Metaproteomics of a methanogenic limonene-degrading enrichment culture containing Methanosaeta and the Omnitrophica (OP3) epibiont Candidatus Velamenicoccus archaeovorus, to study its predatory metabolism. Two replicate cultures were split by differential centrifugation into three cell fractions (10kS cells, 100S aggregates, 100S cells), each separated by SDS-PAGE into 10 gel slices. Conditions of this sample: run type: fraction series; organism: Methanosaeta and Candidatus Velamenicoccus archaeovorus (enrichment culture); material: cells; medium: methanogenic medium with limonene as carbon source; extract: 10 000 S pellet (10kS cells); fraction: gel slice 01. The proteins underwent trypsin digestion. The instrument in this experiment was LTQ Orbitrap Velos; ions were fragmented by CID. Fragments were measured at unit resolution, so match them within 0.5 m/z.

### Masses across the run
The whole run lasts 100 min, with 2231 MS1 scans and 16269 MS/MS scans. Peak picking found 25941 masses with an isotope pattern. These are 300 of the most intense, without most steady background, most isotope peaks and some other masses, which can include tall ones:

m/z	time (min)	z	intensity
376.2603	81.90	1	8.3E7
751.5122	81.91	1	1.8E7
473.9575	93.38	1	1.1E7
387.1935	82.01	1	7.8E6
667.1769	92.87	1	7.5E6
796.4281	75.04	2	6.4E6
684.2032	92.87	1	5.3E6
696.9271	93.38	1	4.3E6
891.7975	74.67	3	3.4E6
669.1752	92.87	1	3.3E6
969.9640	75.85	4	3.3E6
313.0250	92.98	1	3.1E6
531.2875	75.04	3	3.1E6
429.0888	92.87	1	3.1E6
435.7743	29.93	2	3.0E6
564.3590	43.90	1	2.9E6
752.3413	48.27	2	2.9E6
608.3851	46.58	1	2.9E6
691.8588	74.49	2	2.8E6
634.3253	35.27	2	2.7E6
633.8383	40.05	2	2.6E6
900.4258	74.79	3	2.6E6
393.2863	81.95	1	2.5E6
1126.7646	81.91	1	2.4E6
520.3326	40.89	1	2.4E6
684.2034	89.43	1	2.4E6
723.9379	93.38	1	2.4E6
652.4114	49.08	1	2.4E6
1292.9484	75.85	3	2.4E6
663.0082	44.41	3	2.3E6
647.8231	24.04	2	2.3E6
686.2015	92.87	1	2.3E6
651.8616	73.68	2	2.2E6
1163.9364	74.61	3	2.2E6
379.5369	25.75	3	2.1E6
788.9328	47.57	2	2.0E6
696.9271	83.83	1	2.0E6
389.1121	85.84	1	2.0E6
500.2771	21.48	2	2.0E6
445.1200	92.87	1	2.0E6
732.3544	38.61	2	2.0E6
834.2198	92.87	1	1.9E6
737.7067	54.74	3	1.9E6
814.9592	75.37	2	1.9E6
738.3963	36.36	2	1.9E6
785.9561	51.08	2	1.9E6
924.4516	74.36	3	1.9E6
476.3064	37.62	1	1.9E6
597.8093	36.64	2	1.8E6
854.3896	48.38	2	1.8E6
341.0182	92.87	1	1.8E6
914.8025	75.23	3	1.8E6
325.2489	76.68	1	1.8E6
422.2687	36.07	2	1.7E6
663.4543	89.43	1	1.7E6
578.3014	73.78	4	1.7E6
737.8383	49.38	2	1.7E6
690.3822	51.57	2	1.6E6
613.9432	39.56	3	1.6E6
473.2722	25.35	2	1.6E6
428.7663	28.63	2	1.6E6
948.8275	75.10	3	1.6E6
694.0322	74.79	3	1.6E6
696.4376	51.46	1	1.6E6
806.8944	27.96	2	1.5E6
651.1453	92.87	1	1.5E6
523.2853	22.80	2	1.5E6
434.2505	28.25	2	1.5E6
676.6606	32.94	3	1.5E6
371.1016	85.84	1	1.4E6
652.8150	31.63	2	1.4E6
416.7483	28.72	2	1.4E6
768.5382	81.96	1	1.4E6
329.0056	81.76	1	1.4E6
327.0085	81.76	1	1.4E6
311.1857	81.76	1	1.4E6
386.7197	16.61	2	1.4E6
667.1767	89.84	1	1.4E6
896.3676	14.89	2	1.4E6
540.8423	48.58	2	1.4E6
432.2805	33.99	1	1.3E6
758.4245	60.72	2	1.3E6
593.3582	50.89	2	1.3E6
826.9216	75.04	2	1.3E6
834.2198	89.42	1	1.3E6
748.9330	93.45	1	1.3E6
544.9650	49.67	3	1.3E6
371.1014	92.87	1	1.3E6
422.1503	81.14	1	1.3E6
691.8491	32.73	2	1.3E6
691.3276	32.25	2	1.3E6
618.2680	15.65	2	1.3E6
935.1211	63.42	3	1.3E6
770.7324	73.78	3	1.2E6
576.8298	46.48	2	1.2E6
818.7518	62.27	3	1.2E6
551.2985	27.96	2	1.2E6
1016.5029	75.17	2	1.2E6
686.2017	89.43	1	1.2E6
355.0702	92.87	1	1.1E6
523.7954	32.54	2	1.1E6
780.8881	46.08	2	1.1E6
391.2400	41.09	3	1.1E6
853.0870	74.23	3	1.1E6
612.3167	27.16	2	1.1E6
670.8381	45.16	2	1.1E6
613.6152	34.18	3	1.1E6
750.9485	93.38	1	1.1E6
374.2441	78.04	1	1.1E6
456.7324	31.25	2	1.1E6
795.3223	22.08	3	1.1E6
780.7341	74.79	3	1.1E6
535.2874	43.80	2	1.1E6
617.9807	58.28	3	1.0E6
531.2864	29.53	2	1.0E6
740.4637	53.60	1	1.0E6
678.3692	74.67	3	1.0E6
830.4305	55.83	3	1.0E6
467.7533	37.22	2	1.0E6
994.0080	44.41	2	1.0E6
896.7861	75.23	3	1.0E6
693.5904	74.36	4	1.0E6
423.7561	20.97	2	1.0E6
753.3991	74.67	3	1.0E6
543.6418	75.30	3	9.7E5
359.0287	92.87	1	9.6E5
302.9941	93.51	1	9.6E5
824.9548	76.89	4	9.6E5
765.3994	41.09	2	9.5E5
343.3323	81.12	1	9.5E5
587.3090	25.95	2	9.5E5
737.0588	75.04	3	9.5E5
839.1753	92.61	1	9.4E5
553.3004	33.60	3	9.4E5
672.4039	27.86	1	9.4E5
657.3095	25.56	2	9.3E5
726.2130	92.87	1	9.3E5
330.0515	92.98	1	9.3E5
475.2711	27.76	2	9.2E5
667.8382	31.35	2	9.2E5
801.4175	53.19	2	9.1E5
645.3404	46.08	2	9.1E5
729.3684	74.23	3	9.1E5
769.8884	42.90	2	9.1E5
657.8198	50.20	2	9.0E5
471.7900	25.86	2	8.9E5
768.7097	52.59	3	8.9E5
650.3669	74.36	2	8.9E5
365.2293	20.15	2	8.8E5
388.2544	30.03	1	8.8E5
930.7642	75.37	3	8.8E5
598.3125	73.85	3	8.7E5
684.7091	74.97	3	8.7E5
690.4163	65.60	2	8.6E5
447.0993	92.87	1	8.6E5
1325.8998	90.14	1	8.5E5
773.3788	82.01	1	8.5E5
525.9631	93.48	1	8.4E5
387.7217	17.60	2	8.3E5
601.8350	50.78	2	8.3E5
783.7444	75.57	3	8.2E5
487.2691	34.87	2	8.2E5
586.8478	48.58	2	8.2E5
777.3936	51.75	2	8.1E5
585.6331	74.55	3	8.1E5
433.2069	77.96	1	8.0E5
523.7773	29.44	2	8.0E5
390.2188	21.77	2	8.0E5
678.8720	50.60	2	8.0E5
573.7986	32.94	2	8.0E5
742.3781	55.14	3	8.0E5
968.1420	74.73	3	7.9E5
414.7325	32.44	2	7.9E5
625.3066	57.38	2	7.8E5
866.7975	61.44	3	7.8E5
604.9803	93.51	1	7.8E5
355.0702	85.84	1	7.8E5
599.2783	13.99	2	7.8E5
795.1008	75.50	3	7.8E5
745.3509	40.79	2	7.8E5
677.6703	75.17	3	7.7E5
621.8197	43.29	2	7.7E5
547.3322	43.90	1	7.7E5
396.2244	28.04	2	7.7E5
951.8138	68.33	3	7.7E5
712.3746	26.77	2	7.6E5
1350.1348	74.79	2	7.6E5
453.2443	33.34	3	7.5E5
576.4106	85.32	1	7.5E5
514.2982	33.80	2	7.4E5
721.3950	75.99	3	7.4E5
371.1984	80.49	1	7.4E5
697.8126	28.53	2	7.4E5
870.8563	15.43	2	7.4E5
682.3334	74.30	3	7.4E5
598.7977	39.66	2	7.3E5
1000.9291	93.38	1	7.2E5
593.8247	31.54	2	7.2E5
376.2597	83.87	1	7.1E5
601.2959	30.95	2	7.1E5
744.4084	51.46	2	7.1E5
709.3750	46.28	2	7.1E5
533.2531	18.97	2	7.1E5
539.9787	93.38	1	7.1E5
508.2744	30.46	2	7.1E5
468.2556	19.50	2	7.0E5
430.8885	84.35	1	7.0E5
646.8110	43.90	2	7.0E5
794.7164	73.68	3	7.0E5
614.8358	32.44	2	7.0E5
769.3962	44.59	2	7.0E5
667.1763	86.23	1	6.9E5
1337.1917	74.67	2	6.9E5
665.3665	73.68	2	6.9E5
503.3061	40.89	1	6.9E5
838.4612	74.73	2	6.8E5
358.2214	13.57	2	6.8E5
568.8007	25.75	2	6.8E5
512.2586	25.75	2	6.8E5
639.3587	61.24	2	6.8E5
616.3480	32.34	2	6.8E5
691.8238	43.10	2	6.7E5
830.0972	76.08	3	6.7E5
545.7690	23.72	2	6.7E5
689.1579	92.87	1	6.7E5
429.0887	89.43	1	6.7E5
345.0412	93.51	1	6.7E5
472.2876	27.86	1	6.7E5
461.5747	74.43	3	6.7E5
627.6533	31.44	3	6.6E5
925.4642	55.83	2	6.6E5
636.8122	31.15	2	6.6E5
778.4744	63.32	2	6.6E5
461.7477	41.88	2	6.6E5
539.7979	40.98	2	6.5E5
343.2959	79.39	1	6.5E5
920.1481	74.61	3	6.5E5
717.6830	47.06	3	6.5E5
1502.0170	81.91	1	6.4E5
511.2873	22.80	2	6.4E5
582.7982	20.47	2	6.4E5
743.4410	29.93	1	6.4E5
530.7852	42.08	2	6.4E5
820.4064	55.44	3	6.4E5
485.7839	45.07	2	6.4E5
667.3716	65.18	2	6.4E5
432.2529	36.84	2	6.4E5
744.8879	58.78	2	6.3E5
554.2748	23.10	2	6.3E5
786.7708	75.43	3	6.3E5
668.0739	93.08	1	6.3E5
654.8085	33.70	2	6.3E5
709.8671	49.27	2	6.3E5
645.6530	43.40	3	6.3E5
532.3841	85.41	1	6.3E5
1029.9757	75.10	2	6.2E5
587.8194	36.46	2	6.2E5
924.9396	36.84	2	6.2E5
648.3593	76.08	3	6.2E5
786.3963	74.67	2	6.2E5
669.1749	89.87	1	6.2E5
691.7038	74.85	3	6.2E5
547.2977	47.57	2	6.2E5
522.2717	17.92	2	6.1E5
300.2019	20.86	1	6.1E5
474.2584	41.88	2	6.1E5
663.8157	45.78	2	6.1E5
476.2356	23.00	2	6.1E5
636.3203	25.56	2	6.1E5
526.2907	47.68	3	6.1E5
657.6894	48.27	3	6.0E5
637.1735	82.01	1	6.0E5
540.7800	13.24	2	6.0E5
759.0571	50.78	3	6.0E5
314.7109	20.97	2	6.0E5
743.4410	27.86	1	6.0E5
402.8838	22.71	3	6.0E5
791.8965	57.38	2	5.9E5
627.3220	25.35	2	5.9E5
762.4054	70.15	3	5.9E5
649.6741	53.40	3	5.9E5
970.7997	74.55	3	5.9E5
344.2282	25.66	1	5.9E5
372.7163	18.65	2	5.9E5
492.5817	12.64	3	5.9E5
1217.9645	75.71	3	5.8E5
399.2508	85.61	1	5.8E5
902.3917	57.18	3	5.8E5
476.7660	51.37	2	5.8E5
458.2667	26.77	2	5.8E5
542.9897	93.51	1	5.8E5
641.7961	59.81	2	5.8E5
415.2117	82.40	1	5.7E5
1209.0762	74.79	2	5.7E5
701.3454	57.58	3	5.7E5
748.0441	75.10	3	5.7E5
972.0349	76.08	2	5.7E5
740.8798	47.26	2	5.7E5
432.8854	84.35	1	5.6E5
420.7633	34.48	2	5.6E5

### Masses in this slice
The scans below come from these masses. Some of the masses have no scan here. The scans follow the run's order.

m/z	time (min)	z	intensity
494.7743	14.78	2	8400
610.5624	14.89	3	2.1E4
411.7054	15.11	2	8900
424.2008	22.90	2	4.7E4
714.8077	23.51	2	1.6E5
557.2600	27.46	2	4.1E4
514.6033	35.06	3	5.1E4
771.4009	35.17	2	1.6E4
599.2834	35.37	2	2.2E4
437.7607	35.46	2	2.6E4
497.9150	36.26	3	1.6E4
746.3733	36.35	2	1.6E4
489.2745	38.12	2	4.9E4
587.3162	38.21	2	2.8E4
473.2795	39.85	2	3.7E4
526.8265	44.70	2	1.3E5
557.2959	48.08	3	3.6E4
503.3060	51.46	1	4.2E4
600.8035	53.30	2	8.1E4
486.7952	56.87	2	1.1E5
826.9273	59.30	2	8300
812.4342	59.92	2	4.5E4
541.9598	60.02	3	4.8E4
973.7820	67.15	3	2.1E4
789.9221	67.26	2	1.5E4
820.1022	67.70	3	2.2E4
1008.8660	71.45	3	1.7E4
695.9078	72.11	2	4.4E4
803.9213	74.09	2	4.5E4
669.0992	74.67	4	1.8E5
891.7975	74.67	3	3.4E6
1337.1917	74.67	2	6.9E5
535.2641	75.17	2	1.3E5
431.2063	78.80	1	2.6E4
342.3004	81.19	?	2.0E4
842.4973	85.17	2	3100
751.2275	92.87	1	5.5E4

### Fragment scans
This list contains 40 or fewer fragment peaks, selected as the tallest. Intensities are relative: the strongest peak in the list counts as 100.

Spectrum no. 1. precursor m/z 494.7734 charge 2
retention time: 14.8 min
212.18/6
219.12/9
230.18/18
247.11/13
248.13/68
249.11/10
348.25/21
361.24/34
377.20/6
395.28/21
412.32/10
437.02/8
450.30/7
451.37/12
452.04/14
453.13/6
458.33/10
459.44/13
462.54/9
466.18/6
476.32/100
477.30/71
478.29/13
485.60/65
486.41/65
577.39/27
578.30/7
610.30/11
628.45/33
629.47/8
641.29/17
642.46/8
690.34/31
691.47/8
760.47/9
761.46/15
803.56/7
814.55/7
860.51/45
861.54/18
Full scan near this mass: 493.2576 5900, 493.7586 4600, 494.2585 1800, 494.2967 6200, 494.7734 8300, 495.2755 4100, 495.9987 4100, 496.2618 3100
Identified fragments:
361.24,y3
476.32,y4
577.39,y5
690.34,y6
803.56,y7
860.51,y8
412.32,b4
628.45,b6
814.55,b8
458.33,y4-H2O
395.28,b4-NH3
485.60,parent-H2O++
578.30,y5 iso1
629.47,b6 iso1
691.47,y6 iso1
861.54,y8 iso1
Peptide call: KGIITN(deam)GER
Conf.: 99%

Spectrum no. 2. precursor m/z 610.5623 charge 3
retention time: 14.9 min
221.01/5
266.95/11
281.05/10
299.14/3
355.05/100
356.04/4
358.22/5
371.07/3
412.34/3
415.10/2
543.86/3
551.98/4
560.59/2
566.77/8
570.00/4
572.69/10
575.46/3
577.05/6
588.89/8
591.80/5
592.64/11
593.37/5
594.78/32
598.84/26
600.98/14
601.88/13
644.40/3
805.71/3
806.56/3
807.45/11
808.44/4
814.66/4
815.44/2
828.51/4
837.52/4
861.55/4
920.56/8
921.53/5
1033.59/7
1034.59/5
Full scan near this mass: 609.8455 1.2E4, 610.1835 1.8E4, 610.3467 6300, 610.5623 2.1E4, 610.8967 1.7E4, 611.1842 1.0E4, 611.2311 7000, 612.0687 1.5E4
Identified fragments: -
Peptide call: unknown

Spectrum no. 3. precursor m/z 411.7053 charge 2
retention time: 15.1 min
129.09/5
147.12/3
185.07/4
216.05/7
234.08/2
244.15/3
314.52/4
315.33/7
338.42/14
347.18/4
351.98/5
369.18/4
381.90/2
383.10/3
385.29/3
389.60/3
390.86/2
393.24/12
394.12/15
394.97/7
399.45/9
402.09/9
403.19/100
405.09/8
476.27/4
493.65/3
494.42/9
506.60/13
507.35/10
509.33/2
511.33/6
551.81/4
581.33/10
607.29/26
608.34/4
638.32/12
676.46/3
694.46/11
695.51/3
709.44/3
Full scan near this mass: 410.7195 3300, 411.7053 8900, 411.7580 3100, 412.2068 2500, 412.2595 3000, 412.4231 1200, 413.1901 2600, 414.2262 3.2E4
Identified fragments:
147.12,y1
234.08,y2
607.29,y5
216.05,b2
129.09,y1-H2O
608.34,y5 iso1
Peptide call: TNMELSK
Conf.: 98%

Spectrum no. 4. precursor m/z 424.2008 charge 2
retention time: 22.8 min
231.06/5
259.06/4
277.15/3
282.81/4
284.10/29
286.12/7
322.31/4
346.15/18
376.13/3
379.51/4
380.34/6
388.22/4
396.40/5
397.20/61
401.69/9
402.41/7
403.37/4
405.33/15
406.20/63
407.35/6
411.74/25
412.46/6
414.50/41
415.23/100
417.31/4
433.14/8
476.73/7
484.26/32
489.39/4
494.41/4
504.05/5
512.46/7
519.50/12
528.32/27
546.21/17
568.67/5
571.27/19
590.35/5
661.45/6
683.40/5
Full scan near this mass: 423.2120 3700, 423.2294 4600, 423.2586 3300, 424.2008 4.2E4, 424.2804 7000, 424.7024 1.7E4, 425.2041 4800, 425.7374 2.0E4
Identified fragments:
284.10,y2
397.20,y3
484.26,y4
571.27,y5
277.15,b2
259.06,b2-H2O
346.15,b3-H2O
433.14,b4-H2O
546.21,b5-H2O
683.40,b6-H2O
415.23,parent-H2O++
Peptide call: EFSSLHQ
Conf.: 80%

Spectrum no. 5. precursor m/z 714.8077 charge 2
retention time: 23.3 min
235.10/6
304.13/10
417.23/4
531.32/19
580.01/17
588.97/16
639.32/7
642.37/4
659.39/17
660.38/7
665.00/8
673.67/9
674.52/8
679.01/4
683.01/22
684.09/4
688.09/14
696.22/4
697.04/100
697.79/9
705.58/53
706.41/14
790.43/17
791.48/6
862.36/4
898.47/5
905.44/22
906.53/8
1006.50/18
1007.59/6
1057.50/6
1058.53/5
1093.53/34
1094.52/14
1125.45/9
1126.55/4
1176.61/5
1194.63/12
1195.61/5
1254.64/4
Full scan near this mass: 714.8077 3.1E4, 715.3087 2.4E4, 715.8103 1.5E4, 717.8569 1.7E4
Identified fragments:
304.13,y2
417.23,y3
531.32,y4
659.39,y5
790.43,y6
905.44,y7
1006.50,y8
1093.53,y9
1194.63,y10
235.10,b2
639.32,b6
898.47,b8
1125.45,b10
1254.64,b11
642.37,y5-NH3
1176.61,y10-H2O
588.97,y10-H2O++
705.58,parent-H2O++
660.38,y5 iso1
791.48,y6 iso1
906.53,y7 iso1
1007.59,y8 iso1
1094.52,y9 iso1
1126.55,b10 iso1
1195.61,y10 iso1
Peptide call: M(ox)STSTDMQNIER
Conf.: 99%

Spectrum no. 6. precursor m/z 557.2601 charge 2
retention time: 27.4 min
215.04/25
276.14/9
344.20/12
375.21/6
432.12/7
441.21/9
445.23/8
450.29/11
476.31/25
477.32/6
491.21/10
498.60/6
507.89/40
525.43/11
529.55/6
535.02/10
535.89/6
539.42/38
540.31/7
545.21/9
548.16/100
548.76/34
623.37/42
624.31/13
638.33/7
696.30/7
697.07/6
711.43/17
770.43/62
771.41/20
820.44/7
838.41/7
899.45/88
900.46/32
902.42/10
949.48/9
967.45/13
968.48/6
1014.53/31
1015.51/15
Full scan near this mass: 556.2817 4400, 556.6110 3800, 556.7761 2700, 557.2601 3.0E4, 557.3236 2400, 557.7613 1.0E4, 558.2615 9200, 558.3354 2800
Identified fragments:
276.14,y2
375.21,y3
476.31,y4
623.37,y5
770.43,y6
899.45,y7
450.29,y7++
1014.53,y8
507.89,y8++
215.04,b2
344.20,b3
491.21,b4
638.33,b5
838.41,b7
967.45,b8
441.21,y7-H2O++
820.44,b7-H2O
949.48,b8-H2O
548.16,parent-H2O++
477.32,y4 iso1
624.31,y5 iso1
771.41,y6 iso1
900.46,y7 iso1
968.48,b8 iso1
1015.51,y8 iso1
Peptide call: VDEFM(ox)TVEK
Conf.: 99%

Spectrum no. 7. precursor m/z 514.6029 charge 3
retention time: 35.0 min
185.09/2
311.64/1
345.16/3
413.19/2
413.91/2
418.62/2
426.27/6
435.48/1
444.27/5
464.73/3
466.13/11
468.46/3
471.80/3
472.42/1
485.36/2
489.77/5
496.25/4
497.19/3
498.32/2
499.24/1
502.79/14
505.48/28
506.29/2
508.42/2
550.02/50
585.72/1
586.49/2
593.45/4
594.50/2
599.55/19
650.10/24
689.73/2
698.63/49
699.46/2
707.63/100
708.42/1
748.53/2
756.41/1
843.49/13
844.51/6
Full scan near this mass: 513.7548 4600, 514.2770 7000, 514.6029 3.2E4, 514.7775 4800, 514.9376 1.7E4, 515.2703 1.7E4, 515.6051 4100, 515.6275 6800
Identified fragments:
550.02,y9++
599.55,y10++
650.10,y11++
707.63,y12++
345.16,b4
444.27,b5
698.63,b13++
426.27,b5-H2O
Peptide call: GADTVYVVDHPQLK
Conf.: 99%

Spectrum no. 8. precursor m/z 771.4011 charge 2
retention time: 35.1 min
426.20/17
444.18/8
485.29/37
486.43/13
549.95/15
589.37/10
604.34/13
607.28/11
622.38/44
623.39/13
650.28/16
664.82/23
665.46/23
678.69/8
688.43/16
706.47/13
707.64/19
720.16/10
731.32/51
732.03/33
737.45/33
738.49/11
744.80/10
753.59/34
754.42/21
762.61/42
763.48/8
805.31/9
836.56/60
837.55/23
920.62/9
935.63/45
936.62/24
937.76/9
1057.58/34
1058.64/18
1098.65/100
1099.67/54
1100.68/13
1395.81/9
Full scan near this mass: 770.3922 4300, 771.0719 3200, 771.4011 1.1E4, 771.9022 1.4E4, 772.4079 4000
Same neutral mass as scan 7, at another charge and at about the same time. Recurring here: scan 7's b5, y9++ and y12++.
Identified fragments:
485.29,y4
622.38,y5
737.45,y6
836.56,y7
935.63,y8
1098.65,y9
549.95,y9++
707.64,y12++
444.18,b5
607.28,b6
706.47,b7
920.62,b9
1057.58,b10
604.34,y5-H2O
426.20,b5-H2O
589.37,b6-H2O
688.43,b7-H2O
1395.81,b13 or y12-H2O
762.61,parent-H2O++
486.43,y4 iso1
623.39,y5 iso1
738.49,y6 iso1
837.55,y7 iso1
936.62,y8 iso1
1058.64,b10 iso1
1099.67,y9 iso1
Peptide call: GADTVYVVDHPQLK
Conf.: 99%

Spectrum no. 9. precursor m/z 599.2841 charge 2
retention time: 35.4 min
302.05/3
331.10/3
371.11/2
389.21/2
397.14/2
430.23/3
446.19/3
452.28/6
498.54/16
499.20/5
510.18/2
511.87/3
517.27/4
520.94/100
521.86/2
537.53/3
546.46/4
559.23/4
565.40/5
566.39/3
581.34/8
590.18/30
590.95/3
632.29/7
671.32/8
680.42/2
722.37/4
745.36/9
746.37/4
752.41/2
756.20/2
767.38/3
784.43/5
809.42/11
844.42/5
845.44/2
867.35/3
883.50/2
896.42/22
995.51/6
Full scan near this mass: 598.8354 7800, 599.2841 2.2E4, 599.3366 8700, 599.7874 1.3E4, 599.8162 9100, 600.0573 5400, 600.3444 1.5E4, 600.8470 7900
Identified fragments:
331.10,y3
446.19,y4
559.23,y5
722.37,y6
809.42,y7
896.42,y8
995.51,y9
498.54,y9++
302.05,b3
389.21,b4
752.41,b7
867.35,b8
371.11,b4-H2O
590.18,parent-H2O++
Peptide call: SDVSSYIDSPK
Conf.: 99%

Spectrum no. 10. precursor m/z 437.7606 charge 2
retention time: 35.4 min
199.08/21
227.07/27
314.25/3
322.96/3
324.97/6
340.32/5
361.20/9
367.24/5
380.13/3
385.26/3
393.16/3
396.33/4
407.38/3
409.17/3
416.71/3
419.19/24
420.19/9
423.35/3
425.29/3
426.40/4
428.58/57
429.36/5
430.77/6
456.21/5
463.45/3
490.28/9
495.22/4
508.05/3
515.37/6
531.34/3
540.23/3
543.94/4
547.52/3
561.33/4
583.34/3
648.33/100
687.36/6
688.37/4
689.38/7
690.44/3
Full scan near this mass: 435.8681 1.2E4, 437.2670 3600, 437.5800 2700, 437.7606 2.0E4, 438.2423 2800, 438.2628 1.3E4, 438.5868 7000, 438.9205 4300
Identified fragments:
419.19,y3
490.28,y4
561.33,y5
648.33,y6
227.07,b2
314.25,b3
385.26,b4
456.21,b5
367.24,b4-H2O
199.08,a2
428.58,parent-H2O++
420.19,y3 iso1
Peptide call: LISAAPFR
Conf.: 98%

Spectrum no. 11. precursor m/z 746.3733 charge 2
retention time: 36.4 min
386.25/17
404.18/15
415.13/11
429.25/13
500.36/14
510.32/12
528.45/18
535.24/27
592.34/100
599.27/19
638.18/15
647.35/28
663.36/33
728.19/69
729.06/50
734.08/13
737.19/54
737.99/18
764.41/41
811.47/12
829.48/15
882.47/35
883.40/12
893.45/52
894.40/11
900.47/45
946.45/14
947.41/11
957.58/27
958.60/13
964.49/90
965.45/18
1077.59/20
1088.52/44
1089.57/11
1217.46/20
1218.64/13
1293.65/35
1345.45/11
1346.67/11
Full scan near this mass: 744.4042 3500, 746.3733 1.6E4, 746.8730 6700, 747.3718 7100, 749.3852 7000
Identified fragments:
404.18,y3
535.24,y4
592.34,y5
663.36,y6
764.41,y7
893.45,y8
964.49,y9
1077.59,y10
1293.65,y12
647.35,y12++
415.13,b4
528.45,b5
599.27,b6
829.48,b8
900.47,b9
957.58,b10
1088.52,b11
386.25,y3-H2O
946.45,y9-H2O
510.32,b5-H2O
811.47,b8-H2O
882.47,b9-H2O
500.36,a5
737.19,parent-H2O++
883.40,b9-H2O iso1
894.40,y8 iso1
958.60,b10 iso1
965.45,y9 iso1
1089.57,b11 iso1
Peptide call: VVSEIAETAGMEQK
Conf.: 99%

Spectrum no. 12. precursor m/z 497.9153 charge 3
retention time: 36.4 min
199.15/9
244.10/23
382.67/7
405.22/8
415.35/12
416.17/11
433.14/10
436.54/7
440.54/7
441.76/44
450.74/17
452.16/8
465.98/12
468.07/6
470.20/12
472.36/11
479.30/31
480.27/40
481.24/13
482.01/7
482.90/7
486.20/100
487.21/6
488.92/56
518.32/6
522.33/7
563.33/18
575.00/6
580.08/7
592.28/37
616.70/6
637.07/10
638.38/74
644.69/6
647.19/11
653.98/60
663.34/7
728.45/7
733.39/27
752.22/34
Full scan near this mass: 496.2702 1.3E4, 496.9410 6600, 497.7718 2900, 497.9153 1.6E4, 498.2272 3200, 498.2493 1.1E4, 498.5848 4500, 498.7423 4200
Same neutral mass as scan 11, in a different charge state and at about the same time. Recurring here: scan 11's y5, y6 and y12++.
Identified fragments:
592.28,y5
663.34,y6
382.67,y7++
647.19,y12++
199.15,b2
728.45,b7
450.74,b9++
479.30,b10++
518.32,y4-NH3
441.76,b9-H2O++
470.20,b10-H2O++
415.35,b8++ or b4
Peptide call: VVSEIAETAGMEQK
Conf.: 90%

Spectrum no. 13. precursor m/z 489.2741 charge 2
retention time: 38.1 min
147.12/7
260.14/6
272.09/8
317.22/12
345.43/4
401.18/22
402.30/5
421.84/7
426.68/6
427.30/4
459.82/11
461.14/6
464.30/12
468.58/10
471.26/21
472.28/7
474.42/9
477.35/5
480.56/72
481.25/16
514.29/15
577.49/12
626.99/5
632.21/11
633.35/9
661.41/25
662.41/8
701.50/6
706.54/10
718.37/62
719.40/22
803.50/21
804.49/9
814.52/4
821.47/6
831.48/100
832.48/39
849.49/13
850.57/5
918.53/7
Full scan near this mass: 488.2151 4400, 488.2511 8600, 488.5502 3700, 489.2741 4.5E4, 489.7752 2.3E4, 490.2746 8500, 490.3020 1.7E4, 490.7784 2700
Identified fragments:
147.12,y1
260.14,y2
317.22,y3
464.30,y4
577.49,y5
706.54,y6
821.47,y7
272.09,b2
401.18,b3
514.29,b4
661.41,b5
718.37,b6
831.48,b7
814.52,b7-NH3
803.50,a7 or y7-H2O
480.56,parent-H2O++
481.25,parent-NH3++
402.30,b3 iso1
662.41,b5 iso1
719.40,b6 iso1
832.48,b7 iso1
Peptide call: RDELFGLK
Conf.: 99%

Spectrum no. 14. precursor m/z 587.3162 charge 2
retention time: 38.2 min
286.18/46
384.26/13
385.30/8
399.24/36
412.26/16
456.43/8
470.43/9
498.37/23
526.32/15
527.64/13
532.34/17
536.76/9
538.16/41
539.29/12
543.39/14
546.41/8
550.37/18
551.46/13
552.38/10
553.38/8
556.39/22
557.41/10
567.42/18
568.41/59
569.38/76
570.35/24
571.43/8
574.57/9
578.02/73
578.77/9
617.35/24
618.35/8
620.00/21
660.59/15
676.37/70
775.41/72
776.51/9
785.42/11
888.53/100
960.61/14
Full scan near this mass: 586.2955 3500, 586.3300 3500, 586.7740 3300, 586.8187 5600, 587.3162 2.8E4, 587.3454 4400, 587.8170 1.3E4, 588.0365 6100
Identified fragments:
532.34,y6
676.37,y8
775.41,y9
888.53,y10
538.16,y11++
286.18,b2
399.24,b3
498.37,b4
567.42,b5-H2O
470.43,a4
578.02,parent-H2O++
776.51,y9 iso1
Peptide call: VWIVSGPSGSGK
Conf.: 90%

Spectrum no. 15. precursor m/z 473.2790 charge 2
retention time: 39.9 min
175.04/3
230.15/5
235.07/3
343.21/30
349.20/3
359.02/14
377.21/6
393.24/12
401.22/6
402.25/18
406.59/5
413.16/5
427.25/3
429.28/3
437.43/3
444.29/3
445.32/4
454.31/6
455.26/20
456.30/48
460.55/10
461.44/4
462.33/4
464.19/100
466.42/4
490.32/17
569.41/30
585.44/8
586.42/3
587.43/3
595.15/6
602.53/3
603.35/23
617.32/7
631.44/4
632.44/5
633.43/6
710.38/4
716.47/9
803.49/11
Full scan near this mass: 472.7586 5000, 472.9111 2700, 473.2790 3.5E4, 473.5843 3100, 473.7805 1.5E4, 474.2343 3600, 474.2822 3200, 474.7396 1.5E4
Identified fragments:
175.04,y1
343.21,y3
456.30,y4
569.41,y5
716.47,y6
359.02,y6++
803.49,y7
402.25,y7++
230.15,b3
377.21,b4
490.32,b5
603.35,b6
393.24,y7-H2O++
585.44,b6-H2O
349.20,a4
462.33,a5
464.19,parent-H2O++
586.42,b6-H2O iso1
Peptide call: AASFILPAR
Conf.: 99%

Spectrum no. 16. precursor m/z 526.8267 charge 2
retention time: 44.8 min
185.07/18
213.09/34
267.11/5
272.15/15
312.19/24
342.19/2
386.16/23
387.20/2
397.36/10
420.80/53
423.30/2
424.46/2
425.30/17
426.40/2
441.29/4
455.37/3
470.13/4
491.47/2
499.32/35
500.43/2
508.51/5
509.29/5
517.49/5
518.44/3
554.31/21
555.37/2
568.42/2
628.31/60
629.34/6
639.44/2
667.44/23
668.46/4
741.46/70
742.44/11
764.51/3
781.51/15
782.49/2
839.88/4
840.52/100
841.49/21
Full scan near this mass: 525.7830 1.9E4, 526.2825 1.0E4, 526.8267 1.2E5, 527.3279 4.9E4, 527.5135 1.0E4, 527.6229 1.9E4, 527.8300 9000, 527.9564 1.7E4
Identified fragments:
272.15,y2
386.16,y3
499.32,y4
628.31,y5
741.46,y6
840.52,y7
420.80,y7++
213.09,b2
312.19,b3
425.30,b4
554.31,b5
667.44,b6
781.51,b7
764.51,b7-NH3
185.07,a2
397.36,a4
387.20,y3 iso1
426.40,b4 iso1
500.43,y4 iso1
555.37,b5 iso1
629.34,y5 iso1
668.46,b6 iso1
742.44,y6 iso1
782.49,b7 iso1
841.49,y7 iso1
Peptide call: LVVIEINPR
Conf.: 99%

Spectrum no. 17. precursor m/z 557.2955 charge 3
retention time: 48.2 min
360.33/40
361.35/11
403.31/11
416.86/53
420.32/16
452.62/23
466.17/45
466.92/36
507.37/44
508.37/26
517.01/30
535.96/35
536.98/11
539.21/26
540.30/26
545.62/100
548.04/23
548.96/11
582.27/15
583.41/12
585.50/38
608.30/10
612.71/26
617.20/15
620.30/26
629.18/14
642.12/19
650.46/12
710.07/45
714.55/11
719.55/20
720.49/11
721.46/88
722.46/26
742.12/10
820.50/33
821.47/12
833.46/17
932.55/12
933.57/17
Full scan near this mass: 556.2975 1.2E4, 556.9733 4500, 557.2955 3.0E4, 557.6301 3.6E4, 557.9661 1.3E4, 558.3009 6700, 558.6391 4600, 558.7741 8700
Identified fragments:
420.32,y4
507.37,y5
620.30,y6
721.46,y7
820.50,y8
933.57,y9
535.96,y10++
585.50,y11++
642.12,y12++
416.86,b8-H2O++
517.01,b10-H2O++
710.07,b14-H2O++
582.27,b11++ or b6-H2O
722.46,y7 iso1
821.47,y8 iso1
Peptide call: QDGSIVHLVTISGESK
Conf.: 99%

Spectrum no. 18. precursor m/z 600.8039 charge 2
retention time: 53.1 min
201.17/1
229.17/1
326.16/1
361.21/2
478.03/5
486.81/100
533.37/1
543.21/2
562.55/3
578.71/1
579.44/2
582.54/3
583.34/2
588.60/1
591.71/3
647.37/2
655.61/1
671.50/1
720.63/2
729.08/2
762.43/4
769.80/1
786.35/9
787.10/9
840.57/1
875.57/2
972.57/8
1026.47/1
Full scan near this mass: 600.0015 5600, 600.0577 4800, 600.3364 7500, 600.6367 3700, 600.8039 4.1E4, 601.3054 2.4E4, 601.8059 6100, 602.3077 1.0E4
Identified fragments:
361.21,y2
533.37,y4
762.43,y6
972.57,y8
486.81,y8++
478.03,y8-H2O++
591.71,parent-H2O++
Peptide call: DLPLDNTAWR
Conf.: 99%

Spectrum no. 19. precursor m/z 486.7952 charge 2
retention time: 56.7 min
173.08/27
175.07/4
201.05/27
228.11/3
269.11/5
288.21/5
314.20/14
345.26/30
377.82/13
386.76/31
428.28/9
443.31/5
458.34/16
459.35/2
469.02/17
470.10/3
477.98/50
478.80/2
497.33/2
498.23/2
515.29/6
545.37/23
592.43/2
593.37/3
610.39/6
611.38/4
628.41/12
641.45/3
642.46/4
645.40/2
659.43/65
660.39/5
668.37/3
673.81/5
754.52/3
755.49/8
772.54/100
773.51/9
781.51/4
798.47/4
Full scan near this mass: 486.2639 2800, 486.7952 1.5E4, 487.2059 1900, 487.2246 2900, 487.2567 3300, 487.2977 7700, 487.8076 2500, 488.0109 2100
Identified fragments:
175.07,y1
288.21,y2
345.26,y3
458.34,y4
545.37,y5
659.43,y6
772.54,y7
386.76,y7++
443.31,y8++
201.05,b2
314.20,b3
428.28,b4
515.29,b5
628.41,b6
798.47,b8
641.45,y6-H2O
642.46,y6-NH3
754.52,y7-H2O
755.49,y7-NH3
377.82,y7-H2O++
497.33,b5-H2O
610.39,b6-H2O
668.37,b7-NH3
781.51,b8-NH3
173.08,a2
477.98,parent-H2O++
459.35,y4 iso1
660.39,y6 iso1
773.51,y7 iso1
Peptide call: SLLNSLGLR
Conf.: 99%

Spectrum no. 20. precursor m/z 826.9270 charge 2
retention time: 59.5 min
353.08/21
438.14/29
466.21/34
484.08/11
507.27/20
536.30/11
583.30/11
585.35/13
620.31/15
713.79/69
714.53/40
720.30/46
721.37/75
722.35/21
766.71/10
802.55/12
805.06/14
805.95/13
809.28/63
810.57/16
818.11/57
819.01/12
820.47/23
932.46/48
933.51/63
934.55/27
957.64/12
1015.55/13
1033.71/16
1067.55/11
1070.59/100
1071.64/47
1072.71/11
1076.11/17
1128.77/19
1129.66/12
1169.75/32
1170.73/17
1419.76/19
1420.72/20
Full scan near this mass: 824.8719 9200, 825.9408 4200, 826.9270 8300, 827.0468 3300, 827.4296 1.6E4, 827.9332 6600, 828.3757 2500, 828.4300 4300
Relative to scan 17, the neutral mass is about 17.03 Da lighter. Shared peaks include that scan's y5, y6, y7, y8, y9 and y11++.
Identified fragments:
507.27,y5
620.31,y6
721.37,y7
820.47,y8
933.51,y9
1070.59,y10
1169.75,y11
585.35,y11++
713.79,y14++
484.08,b5
583.30,b6
720.30,b7
932.46,b9
1419.76,b14
353.08,b4-H2O
466.21,b5-H2O
1015.55,b10-H2O
818.11,parent-H2O++
722.35,y7 iso1
934.55,y9 iso1
1071.64,y10 iso1
1170.73,y11 iso1
1420.72,b14 iso1
Peptide call: (pyro)-QDGSIVHLVTISGESK
Conf.: 99%

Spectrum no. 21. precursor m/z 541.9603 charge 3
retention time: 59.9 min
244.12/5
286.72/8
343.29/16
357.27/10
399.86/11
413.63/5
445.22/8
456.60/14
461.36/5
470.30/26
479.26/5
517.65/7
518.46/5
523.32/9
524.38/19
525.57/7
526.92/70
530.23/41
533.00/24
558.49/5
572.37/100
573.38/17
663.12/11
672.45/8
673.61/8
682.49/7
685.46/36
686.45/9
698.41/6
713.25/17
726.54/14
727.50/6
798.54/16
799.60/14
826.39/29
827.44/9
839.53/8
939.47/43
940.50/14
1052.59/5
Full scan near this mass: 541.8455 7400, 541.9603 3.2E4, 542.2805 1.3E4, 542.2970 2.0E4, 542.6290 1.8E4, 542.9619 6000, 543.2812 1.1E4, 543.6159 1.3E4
Identified fragments:
572.37,y5
286.72,y5++
685.46,y6
343.29,y6++
798.54,y7
399.86,y7++
456.60,y8++
713.25,b5
357.27,b5++
826.39,b6
413.63,b6++
939.47,b7
470.30,b7++
1052.59,b8
526.92,b8++
461.36,b7-H2O++
573.38,y5 iso1
686.45,y6 iso1
827.44,b6 iso1
940.50,b7 iso1
Peptide call: QYEEYLILPQVTK
Conf.: 90%

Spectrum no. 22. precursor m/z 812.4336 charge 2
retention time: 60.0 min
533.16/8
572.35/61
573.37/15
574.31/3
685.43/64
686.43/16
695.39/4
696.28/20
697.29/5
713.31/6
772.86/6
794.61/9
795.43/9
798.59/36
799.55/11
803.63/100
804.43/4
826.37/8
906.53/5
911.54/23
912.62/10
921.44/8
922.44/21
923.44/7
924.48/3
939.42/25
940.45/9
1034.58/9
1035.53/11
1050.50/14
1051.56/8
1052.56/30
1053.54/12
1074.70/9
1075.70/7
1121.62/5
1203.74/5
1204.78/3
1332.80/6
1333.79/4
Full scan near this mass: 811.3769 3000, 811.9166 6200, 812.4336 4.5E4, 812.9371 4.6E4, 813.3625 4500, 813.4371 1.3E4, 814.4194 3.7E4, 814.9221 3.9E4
Same neutral mass as scan 21, at another charge and at about the same time. Recurring here: that scan's b5, b6, b7, b8, y5, y6 and y7.
Identified fragments:
572.35,y5
685.43,y6
798.59,y7
911.54,y8
1074.70,y9
1203.74,y10
1332.80,y11
713.31,b5
826.37,b6
939.42,b7
1052.56,b8
533.16,b4-NH3
695.39,b5-H2O
696.28,b5-NH3
921.44,b7-H2O
922.44,b7-NH3
1034.58,b8-H2O
1035.53,b8-NH3
1121.62,a9
803.63,parent-H2O++
573.37,y5 iso1
686.43,y6 iso1
697.29,b5-NH3 iso1
799.55,y7 iso1
912.62,y8 iso1
923.44,b7-NH3 iso1
940.45,b7 iso1
1053.54,b8 iso1
1075.70,y9 iso1
1204.78,y10 iso1
1333.79,y11 iso1
Peptide call: QYEEYLILPQVTK
Conf.: 99%

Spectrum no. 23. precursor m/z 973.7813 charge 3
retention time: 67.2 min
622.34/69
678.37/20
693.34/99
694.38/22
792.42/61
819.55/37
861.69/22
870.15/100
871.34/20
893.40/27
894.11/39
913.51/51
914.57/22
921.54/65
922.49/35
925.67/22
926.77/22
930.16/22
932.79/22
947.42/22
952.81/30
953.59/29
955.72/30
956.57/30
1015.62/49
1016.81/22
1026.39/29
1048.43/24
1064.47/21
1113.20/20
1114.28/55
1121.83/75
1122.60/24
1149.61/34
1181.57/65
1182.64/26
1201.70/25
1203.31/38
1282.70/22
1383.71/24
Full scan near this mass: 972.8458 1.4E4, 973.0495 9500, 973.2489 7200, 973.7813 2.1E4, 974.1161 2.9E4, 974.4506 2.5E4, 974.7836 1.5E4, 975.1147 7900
Identified fragments:
622.34,y5
693.34,y6
792.42,y7
921.54,y8
1149.61,y10
819.55,y15++
870.15,y16++
926.77,y17++
1048.43,y19++
1121.83,y20++
1203.31,y21++
678.37,b6
1181.57,b10
1282.70,b11
1383.71,b12
1064.47,b19++
1114.28,b20++
694.38,y6 iso1
922.49,y8 iso1
1182.64,b10 iso1
Peptide call: ASENLYFQDITTGSENDIEVATQM(ox)AR
Conf.: 99%

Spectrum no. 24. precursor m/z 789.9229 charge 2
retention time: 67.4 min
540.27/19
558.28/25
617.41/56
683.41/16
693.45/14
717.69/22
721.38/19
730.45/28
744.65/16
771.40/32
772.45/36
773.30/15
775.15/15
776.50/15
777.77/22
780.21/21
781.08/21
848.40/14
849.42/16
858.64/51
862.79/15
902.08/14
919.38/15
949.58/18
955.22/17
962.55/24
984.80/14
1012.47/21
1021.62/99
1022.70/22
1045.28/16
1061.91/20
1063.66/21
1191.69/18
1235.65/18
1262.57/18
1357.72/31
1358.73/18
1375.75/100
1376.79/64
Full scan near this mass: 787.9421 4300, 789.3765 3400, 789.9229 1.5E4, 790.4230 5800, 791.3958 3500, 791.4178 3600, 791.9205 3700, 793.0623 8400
Identified fragments:
617.41,y6
730.45,y7
858.64,y8
1021.62,y9
1235.65,y11
558.28,b5
721.38,b6
849.42,b7
962.55,b8
1063.66,b9
1191.69,b10
1262.57,b11
1375.75,b12
540.27,b5-H2O
1357.72,b12-H2O
693.45,a6
1022.70,y9 iso1
1376.79,b12 iso1
Peptide call: TLEDVYQLTQAIGK
Conf.: 99%

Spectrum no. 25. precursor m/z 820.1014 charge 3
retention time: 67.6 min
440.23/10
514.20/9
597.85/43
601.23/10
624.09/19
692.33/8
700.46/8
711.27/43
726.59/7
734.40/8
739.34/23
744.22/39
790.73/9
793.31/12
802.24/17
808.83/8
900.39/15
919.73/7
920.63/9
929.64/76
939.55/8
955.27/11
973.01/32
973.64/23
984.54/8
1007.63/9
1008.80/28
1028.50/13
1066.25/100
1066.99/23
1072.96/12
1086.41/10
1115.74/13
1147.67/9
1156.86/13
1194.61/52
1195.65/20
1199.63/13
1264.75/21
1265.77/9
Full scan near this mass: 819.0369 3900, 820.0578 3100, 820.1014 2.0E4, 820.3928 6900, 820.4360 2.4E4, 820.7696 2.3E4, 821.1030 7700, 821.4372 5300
Identified fragments:
692.33,y7
984.54,y9
1194.61,y11
597.85,y11++
726.59,y14++
929.64,y18++
973.01,y19++
1008.80,y20++
1072.96,y21++
514.20,b5
601.23,b6
1007.63,b10
1264.75,b13
919.73,b18++
955.27,b19++
1028.50,b20++
1156.86,b23++
920.63,y18-H2O++
624.09,b13-H2O++
1147.67,b23-H2O++ or b12-H2O
1195.65,y11 iso1
1265.77,b13 iso1
Peptide call: SILEASPLPVGTVPIYEAAM(ox)GAQK
Conf.: 90%

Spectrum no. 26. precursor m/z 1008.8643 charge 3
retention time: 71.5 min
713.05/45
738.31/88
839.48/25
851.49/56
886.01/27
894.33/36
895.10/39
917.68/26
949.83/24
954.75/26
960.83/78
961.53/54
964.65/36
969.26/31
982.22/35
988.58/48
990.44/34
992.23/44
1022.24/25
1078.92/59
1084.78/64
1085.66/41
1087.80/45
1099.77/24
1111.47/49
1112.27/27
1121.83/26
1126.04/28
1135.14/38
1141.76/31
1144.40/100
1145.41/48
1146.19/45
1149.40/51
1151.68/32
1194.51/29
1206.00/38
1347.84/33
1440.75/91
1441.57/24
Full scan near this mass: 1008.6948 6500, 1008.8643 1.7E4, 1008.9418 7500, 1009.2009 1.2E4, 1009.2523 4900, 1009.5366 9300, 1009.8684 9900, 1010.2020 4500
Identified fragments:
738.31,y6
851.49,y7
964.65,y8
839.48,y15++
1347.84,b12
1087.80,b20++
1144.40,b21++
1022.24,y18++ or b19-H2O++
Peptide call: KGQLIILESTTYPGTTEEVLLPM(ox)FEAK
Conf.: 60%

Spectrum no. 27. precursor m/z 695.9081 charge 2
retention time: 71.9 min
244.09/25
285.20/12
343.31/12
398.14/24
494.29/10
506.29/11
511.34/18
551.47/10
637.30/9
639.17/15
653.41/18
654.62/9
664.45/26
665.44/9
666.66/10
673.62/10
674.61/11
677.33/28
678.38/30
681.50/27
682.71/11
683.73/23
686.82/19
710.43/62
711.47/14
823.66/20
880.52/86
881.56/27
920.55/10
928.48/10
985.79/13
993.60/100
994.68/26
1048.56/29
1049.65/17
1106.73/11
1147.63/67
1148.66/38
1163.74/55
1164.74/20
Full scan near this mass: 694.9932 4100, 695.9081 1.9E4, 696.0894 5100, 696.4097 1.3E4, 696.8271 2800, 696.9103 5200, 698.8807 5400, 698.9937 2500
Identified fragments:
244.09,y2
343.31,y3
506.29,y4
653.41,y5
710.43,y6
880.52,y8
993.60,y9
1106.73,y10
1163.74,y11
639.17,y12++
285.20,b3
398.14,b4
511.34,b5
681.50,b7
1048.56,b10
1147.63,b11
494.29,b5-NH3
664.45,b7-NH3
686.82,parent-H2O++
665.44,b7-NH3 iso1
711.47,y6 iso1
881.56,y8 iso1
994.68,y9 iso1
1049.65,b10 iso1
1148.66,b11 iso1
1164.74,y11 iso1
Peptide call: NIGIIGLGFYVPK
Conf.: 99%

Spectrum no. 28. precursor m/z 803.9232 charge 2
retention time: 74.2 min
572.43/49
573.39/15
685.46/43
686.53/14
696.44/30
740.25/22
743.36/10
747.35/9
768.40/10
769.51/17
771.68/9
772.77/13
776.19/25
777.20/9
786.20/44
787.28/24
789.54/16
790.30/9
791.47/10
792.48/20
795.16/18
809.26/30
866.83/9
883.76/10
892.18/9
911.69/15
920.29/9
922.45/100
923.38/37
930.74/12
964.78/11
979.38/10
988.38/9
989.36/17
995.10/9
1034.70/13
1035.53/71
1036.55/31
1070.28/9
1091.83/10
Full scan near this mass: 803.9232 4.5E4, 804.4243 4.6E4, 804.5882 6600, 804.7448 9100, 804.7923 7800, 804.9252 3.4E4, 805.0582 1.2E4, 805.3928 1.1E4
Compared with scan 22, this peptide measures about 17.02 Da lighter. Shared peaks include that scan's y5, y6 and y8. Moved by the same mass: that scan's b5 to 696.44, b6 to 809.26, b7 to 922.45, b8 to 1035.53.
Identified fragments:
572.43,y5
685.46,y6
911.69,y8
696.44,b5
809.26,b6
922.45,b7
1035.53,b8
795.16,parent-H2O++
573.39,y5 iso1
686.53,y6 iso1
923.38,b7 iso1
1036.55,b8 iso1
Peptide call: (pyro)-QYEEYLILPQVTK
Conf.: 90%

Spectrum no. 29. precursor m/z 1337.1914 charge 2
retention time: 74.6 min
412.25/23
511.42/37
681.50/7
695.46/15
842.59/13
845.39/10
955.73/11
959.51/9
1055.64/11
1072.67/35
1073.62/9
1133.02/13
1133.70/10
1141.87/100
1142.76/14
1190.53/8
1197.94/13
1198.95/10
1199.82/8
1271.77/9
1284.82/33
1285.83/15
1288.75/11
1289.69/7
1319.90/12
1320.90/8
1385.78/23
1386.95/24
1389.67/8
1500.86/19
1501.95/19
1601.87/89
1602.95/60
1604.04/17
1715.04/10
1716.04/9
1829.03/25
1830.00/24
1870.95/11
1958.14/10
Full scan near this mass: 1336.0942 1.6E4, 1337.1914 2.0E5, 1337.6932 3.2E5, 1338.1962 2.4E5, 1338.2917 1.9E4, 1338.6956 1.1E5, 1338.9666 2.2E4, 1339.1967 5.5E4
Identified fragments:
412.25,y4
511.42,y5
695.46,y7
842.59,y8
955.73,y9
1197.94,y11
1284.82,y12
1385.78,y13
1500.86,y14
1601.87,y15
1715.04,y16
1829.03,y17
1958.14,y18
1141.87,y21++
845.39,b7
959.51,b8
1072.67,b9
1288.75,b11
1389.67,b12
1190.53,y22-H2O++
1055.64,b9-NH3
1271.77,b11-NH3 or y23-H2O++
1073.62,b9 iso1
1198.95,y11 iso1
1285.83,y12 iso1
1289.69,b11 iso1
1386.95,y13 iso1
1501.95,y14 iso1
1602.95,y15 iso1
1716.04,y16 iso1
1830.00,y17 iso1
Peptide call: IYDPLNENITDTSNQLFAIVPAPK
Conf.: 99%

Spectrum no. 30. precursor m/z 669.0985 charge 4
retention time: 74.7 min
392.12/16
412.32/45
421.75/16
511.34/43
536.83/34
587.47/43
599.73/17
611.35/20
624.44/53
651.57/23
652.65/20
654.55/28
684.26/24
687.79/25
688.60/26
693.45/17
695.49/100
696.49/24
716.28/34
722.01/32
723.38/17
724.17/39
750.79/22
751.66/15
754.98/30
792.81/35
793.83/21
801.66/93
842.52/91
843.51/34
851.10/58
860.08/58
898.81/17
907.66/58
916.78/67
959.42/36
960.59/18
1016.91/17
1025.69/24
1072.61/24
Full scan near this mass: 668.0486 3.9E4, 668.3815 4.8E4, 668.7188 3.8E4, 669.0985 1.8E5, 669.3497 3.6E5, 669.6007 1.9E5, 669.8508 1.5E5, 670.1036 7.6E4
The same neutral mass as scan 29, at another charge and at about the same time. Shared peaks include scan 29's b8, b9, y4, y5, y7 and y8.
Identified fragments:
412.32,y4
511.34,y5
624.44,y6
695.49,y7
842.52,y8
421.75,y8++
693.45,y13++
750.79,y14++
801.66,y15++
392.12,b3
716.28,b6
959.42,b8
1072.61,b9
860.08,b15++
916.78,b16++
1025.69,b18++
851.10,b15-H2O++
907.66,b16-H2O++
696.49,y7 iso1
843.51,y8 iso1
960.59,b8 iso1
Peptide call: IYDPLNENITDTSNQLFAIVPAPK
Conf.: 99%

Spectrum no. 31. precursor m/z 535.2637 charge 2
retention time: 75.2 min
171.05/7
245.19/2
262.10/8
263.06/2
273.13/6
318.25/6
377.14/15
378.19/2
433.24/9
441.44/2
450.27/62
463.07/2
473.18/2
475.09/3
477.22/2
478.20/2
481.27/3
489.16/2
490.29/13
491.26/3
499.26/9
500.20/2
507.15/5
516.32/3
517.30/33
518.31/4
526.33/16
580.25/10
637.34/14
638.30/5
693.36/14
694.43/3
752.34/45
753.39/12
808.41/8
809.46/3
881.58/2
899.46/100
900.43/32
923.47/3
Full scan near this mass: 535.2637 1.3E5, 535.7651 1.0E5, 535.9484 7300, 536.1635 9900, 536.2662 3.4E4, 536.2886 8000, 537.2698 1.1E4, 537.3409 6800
Identified fragments:
262.10,y2
377.14,y3
490.29,y4
637.34,y5
752.34,y6
899.46,y7
450.27,y7++
171.05,b2
318.25,b3
433.24,b4
580.25,b5
693.36,b6
808.41,b7
923.47,b8
245.19,y2-NH3
526.33,parent-H2O++
378.19,y3 iso1
491.26,y4 iso1
638.30,y5 iso1
694.43,b6 iso1
753.39,y6 iso1
809.46,b7 iso1
900.43,y7 iso1
Peptide call: GLFDFLDDK
Conf.: 99%

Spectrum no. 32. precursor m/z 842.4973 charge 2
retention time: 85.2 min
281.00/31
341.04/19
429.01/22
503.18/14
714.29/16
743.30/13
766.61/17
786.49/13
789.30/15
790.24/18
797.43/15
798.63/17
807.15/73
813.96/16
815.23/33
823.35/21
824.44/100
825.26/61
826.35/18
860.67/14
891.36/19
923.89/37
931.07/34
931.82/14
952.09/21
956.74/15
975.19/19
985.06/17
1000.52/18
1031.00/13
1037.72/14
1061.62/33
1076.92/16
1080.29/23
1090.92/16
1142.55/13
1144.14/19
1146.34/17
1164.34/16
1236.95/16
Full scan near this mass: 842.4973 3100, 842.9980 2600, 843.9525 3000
Identified fragments: -
Peptide call: unknown

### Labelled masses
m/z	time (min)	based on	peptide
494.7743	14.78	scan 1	KGIITN(deam)GER
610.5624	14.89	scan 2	no label
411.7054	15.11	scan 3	TNMELSK
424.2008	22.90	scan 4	EFSSLHQ (uncertain)
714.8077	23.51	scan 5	M(ox)STSTDMQNIER
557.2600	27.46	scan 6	VDEFM(ox)TVEK
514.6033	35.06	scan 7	GADTVYVVDHPQLK
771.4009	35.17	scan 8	GADTVYVVDHPQLK
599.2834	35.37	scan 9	SDVSSYIDSPK
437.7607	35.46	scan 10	LISAAPFR
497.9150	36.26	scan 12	VVSEIAETAGMEQK
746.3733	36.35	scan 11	VVSEIAETAGMEQK
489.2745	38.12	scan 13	RDELFGLK
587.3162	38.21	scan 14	VWIVSGPSGSGK
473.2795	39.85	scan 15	AASFILPAR
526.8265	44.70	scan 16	LVVIEINPR
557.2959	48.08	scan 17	QDGSIVHLVTISGESK
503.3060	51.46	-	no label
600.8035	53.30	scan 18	DLPLDNTAWR
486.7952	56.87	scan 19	SLLNSLGLR
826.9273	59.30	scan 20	(pyro)-QDGSIVHLVTISGESK
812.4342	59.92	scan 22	QYEEYLILPQVTK
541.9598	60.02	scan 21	QYEEYLILPQVTK
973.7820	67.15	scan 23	ASENLYFQDITTGSENDIEVATQM(ox)AR
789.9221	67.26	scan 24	TLEDVYQLTQAIGK
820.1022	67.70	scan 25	SILEASPLPVGTVPIYEAAM(ox)GAQK
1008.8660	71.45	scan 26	KGQLIILESTTYPGTTEEVLLPM(ox)FEAK (uncertain)
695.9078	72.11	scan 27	NIGIIGLGFYVPK
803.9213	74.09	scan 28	(pyro)-QYEEYLILPQVTK
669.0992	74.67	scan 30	IYDPLNENITDTSNQLFAIVPAPK
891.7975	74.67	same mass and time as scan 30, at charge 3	IYDPLNENITDTSNQLFAIVPAPK
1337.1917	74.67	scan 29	IYDPLNENITDTSNQLFAIVPAPK
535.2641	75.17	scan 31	GLFDFLDDK
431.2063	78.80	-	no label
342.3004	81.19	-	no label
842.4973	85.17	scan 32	no label
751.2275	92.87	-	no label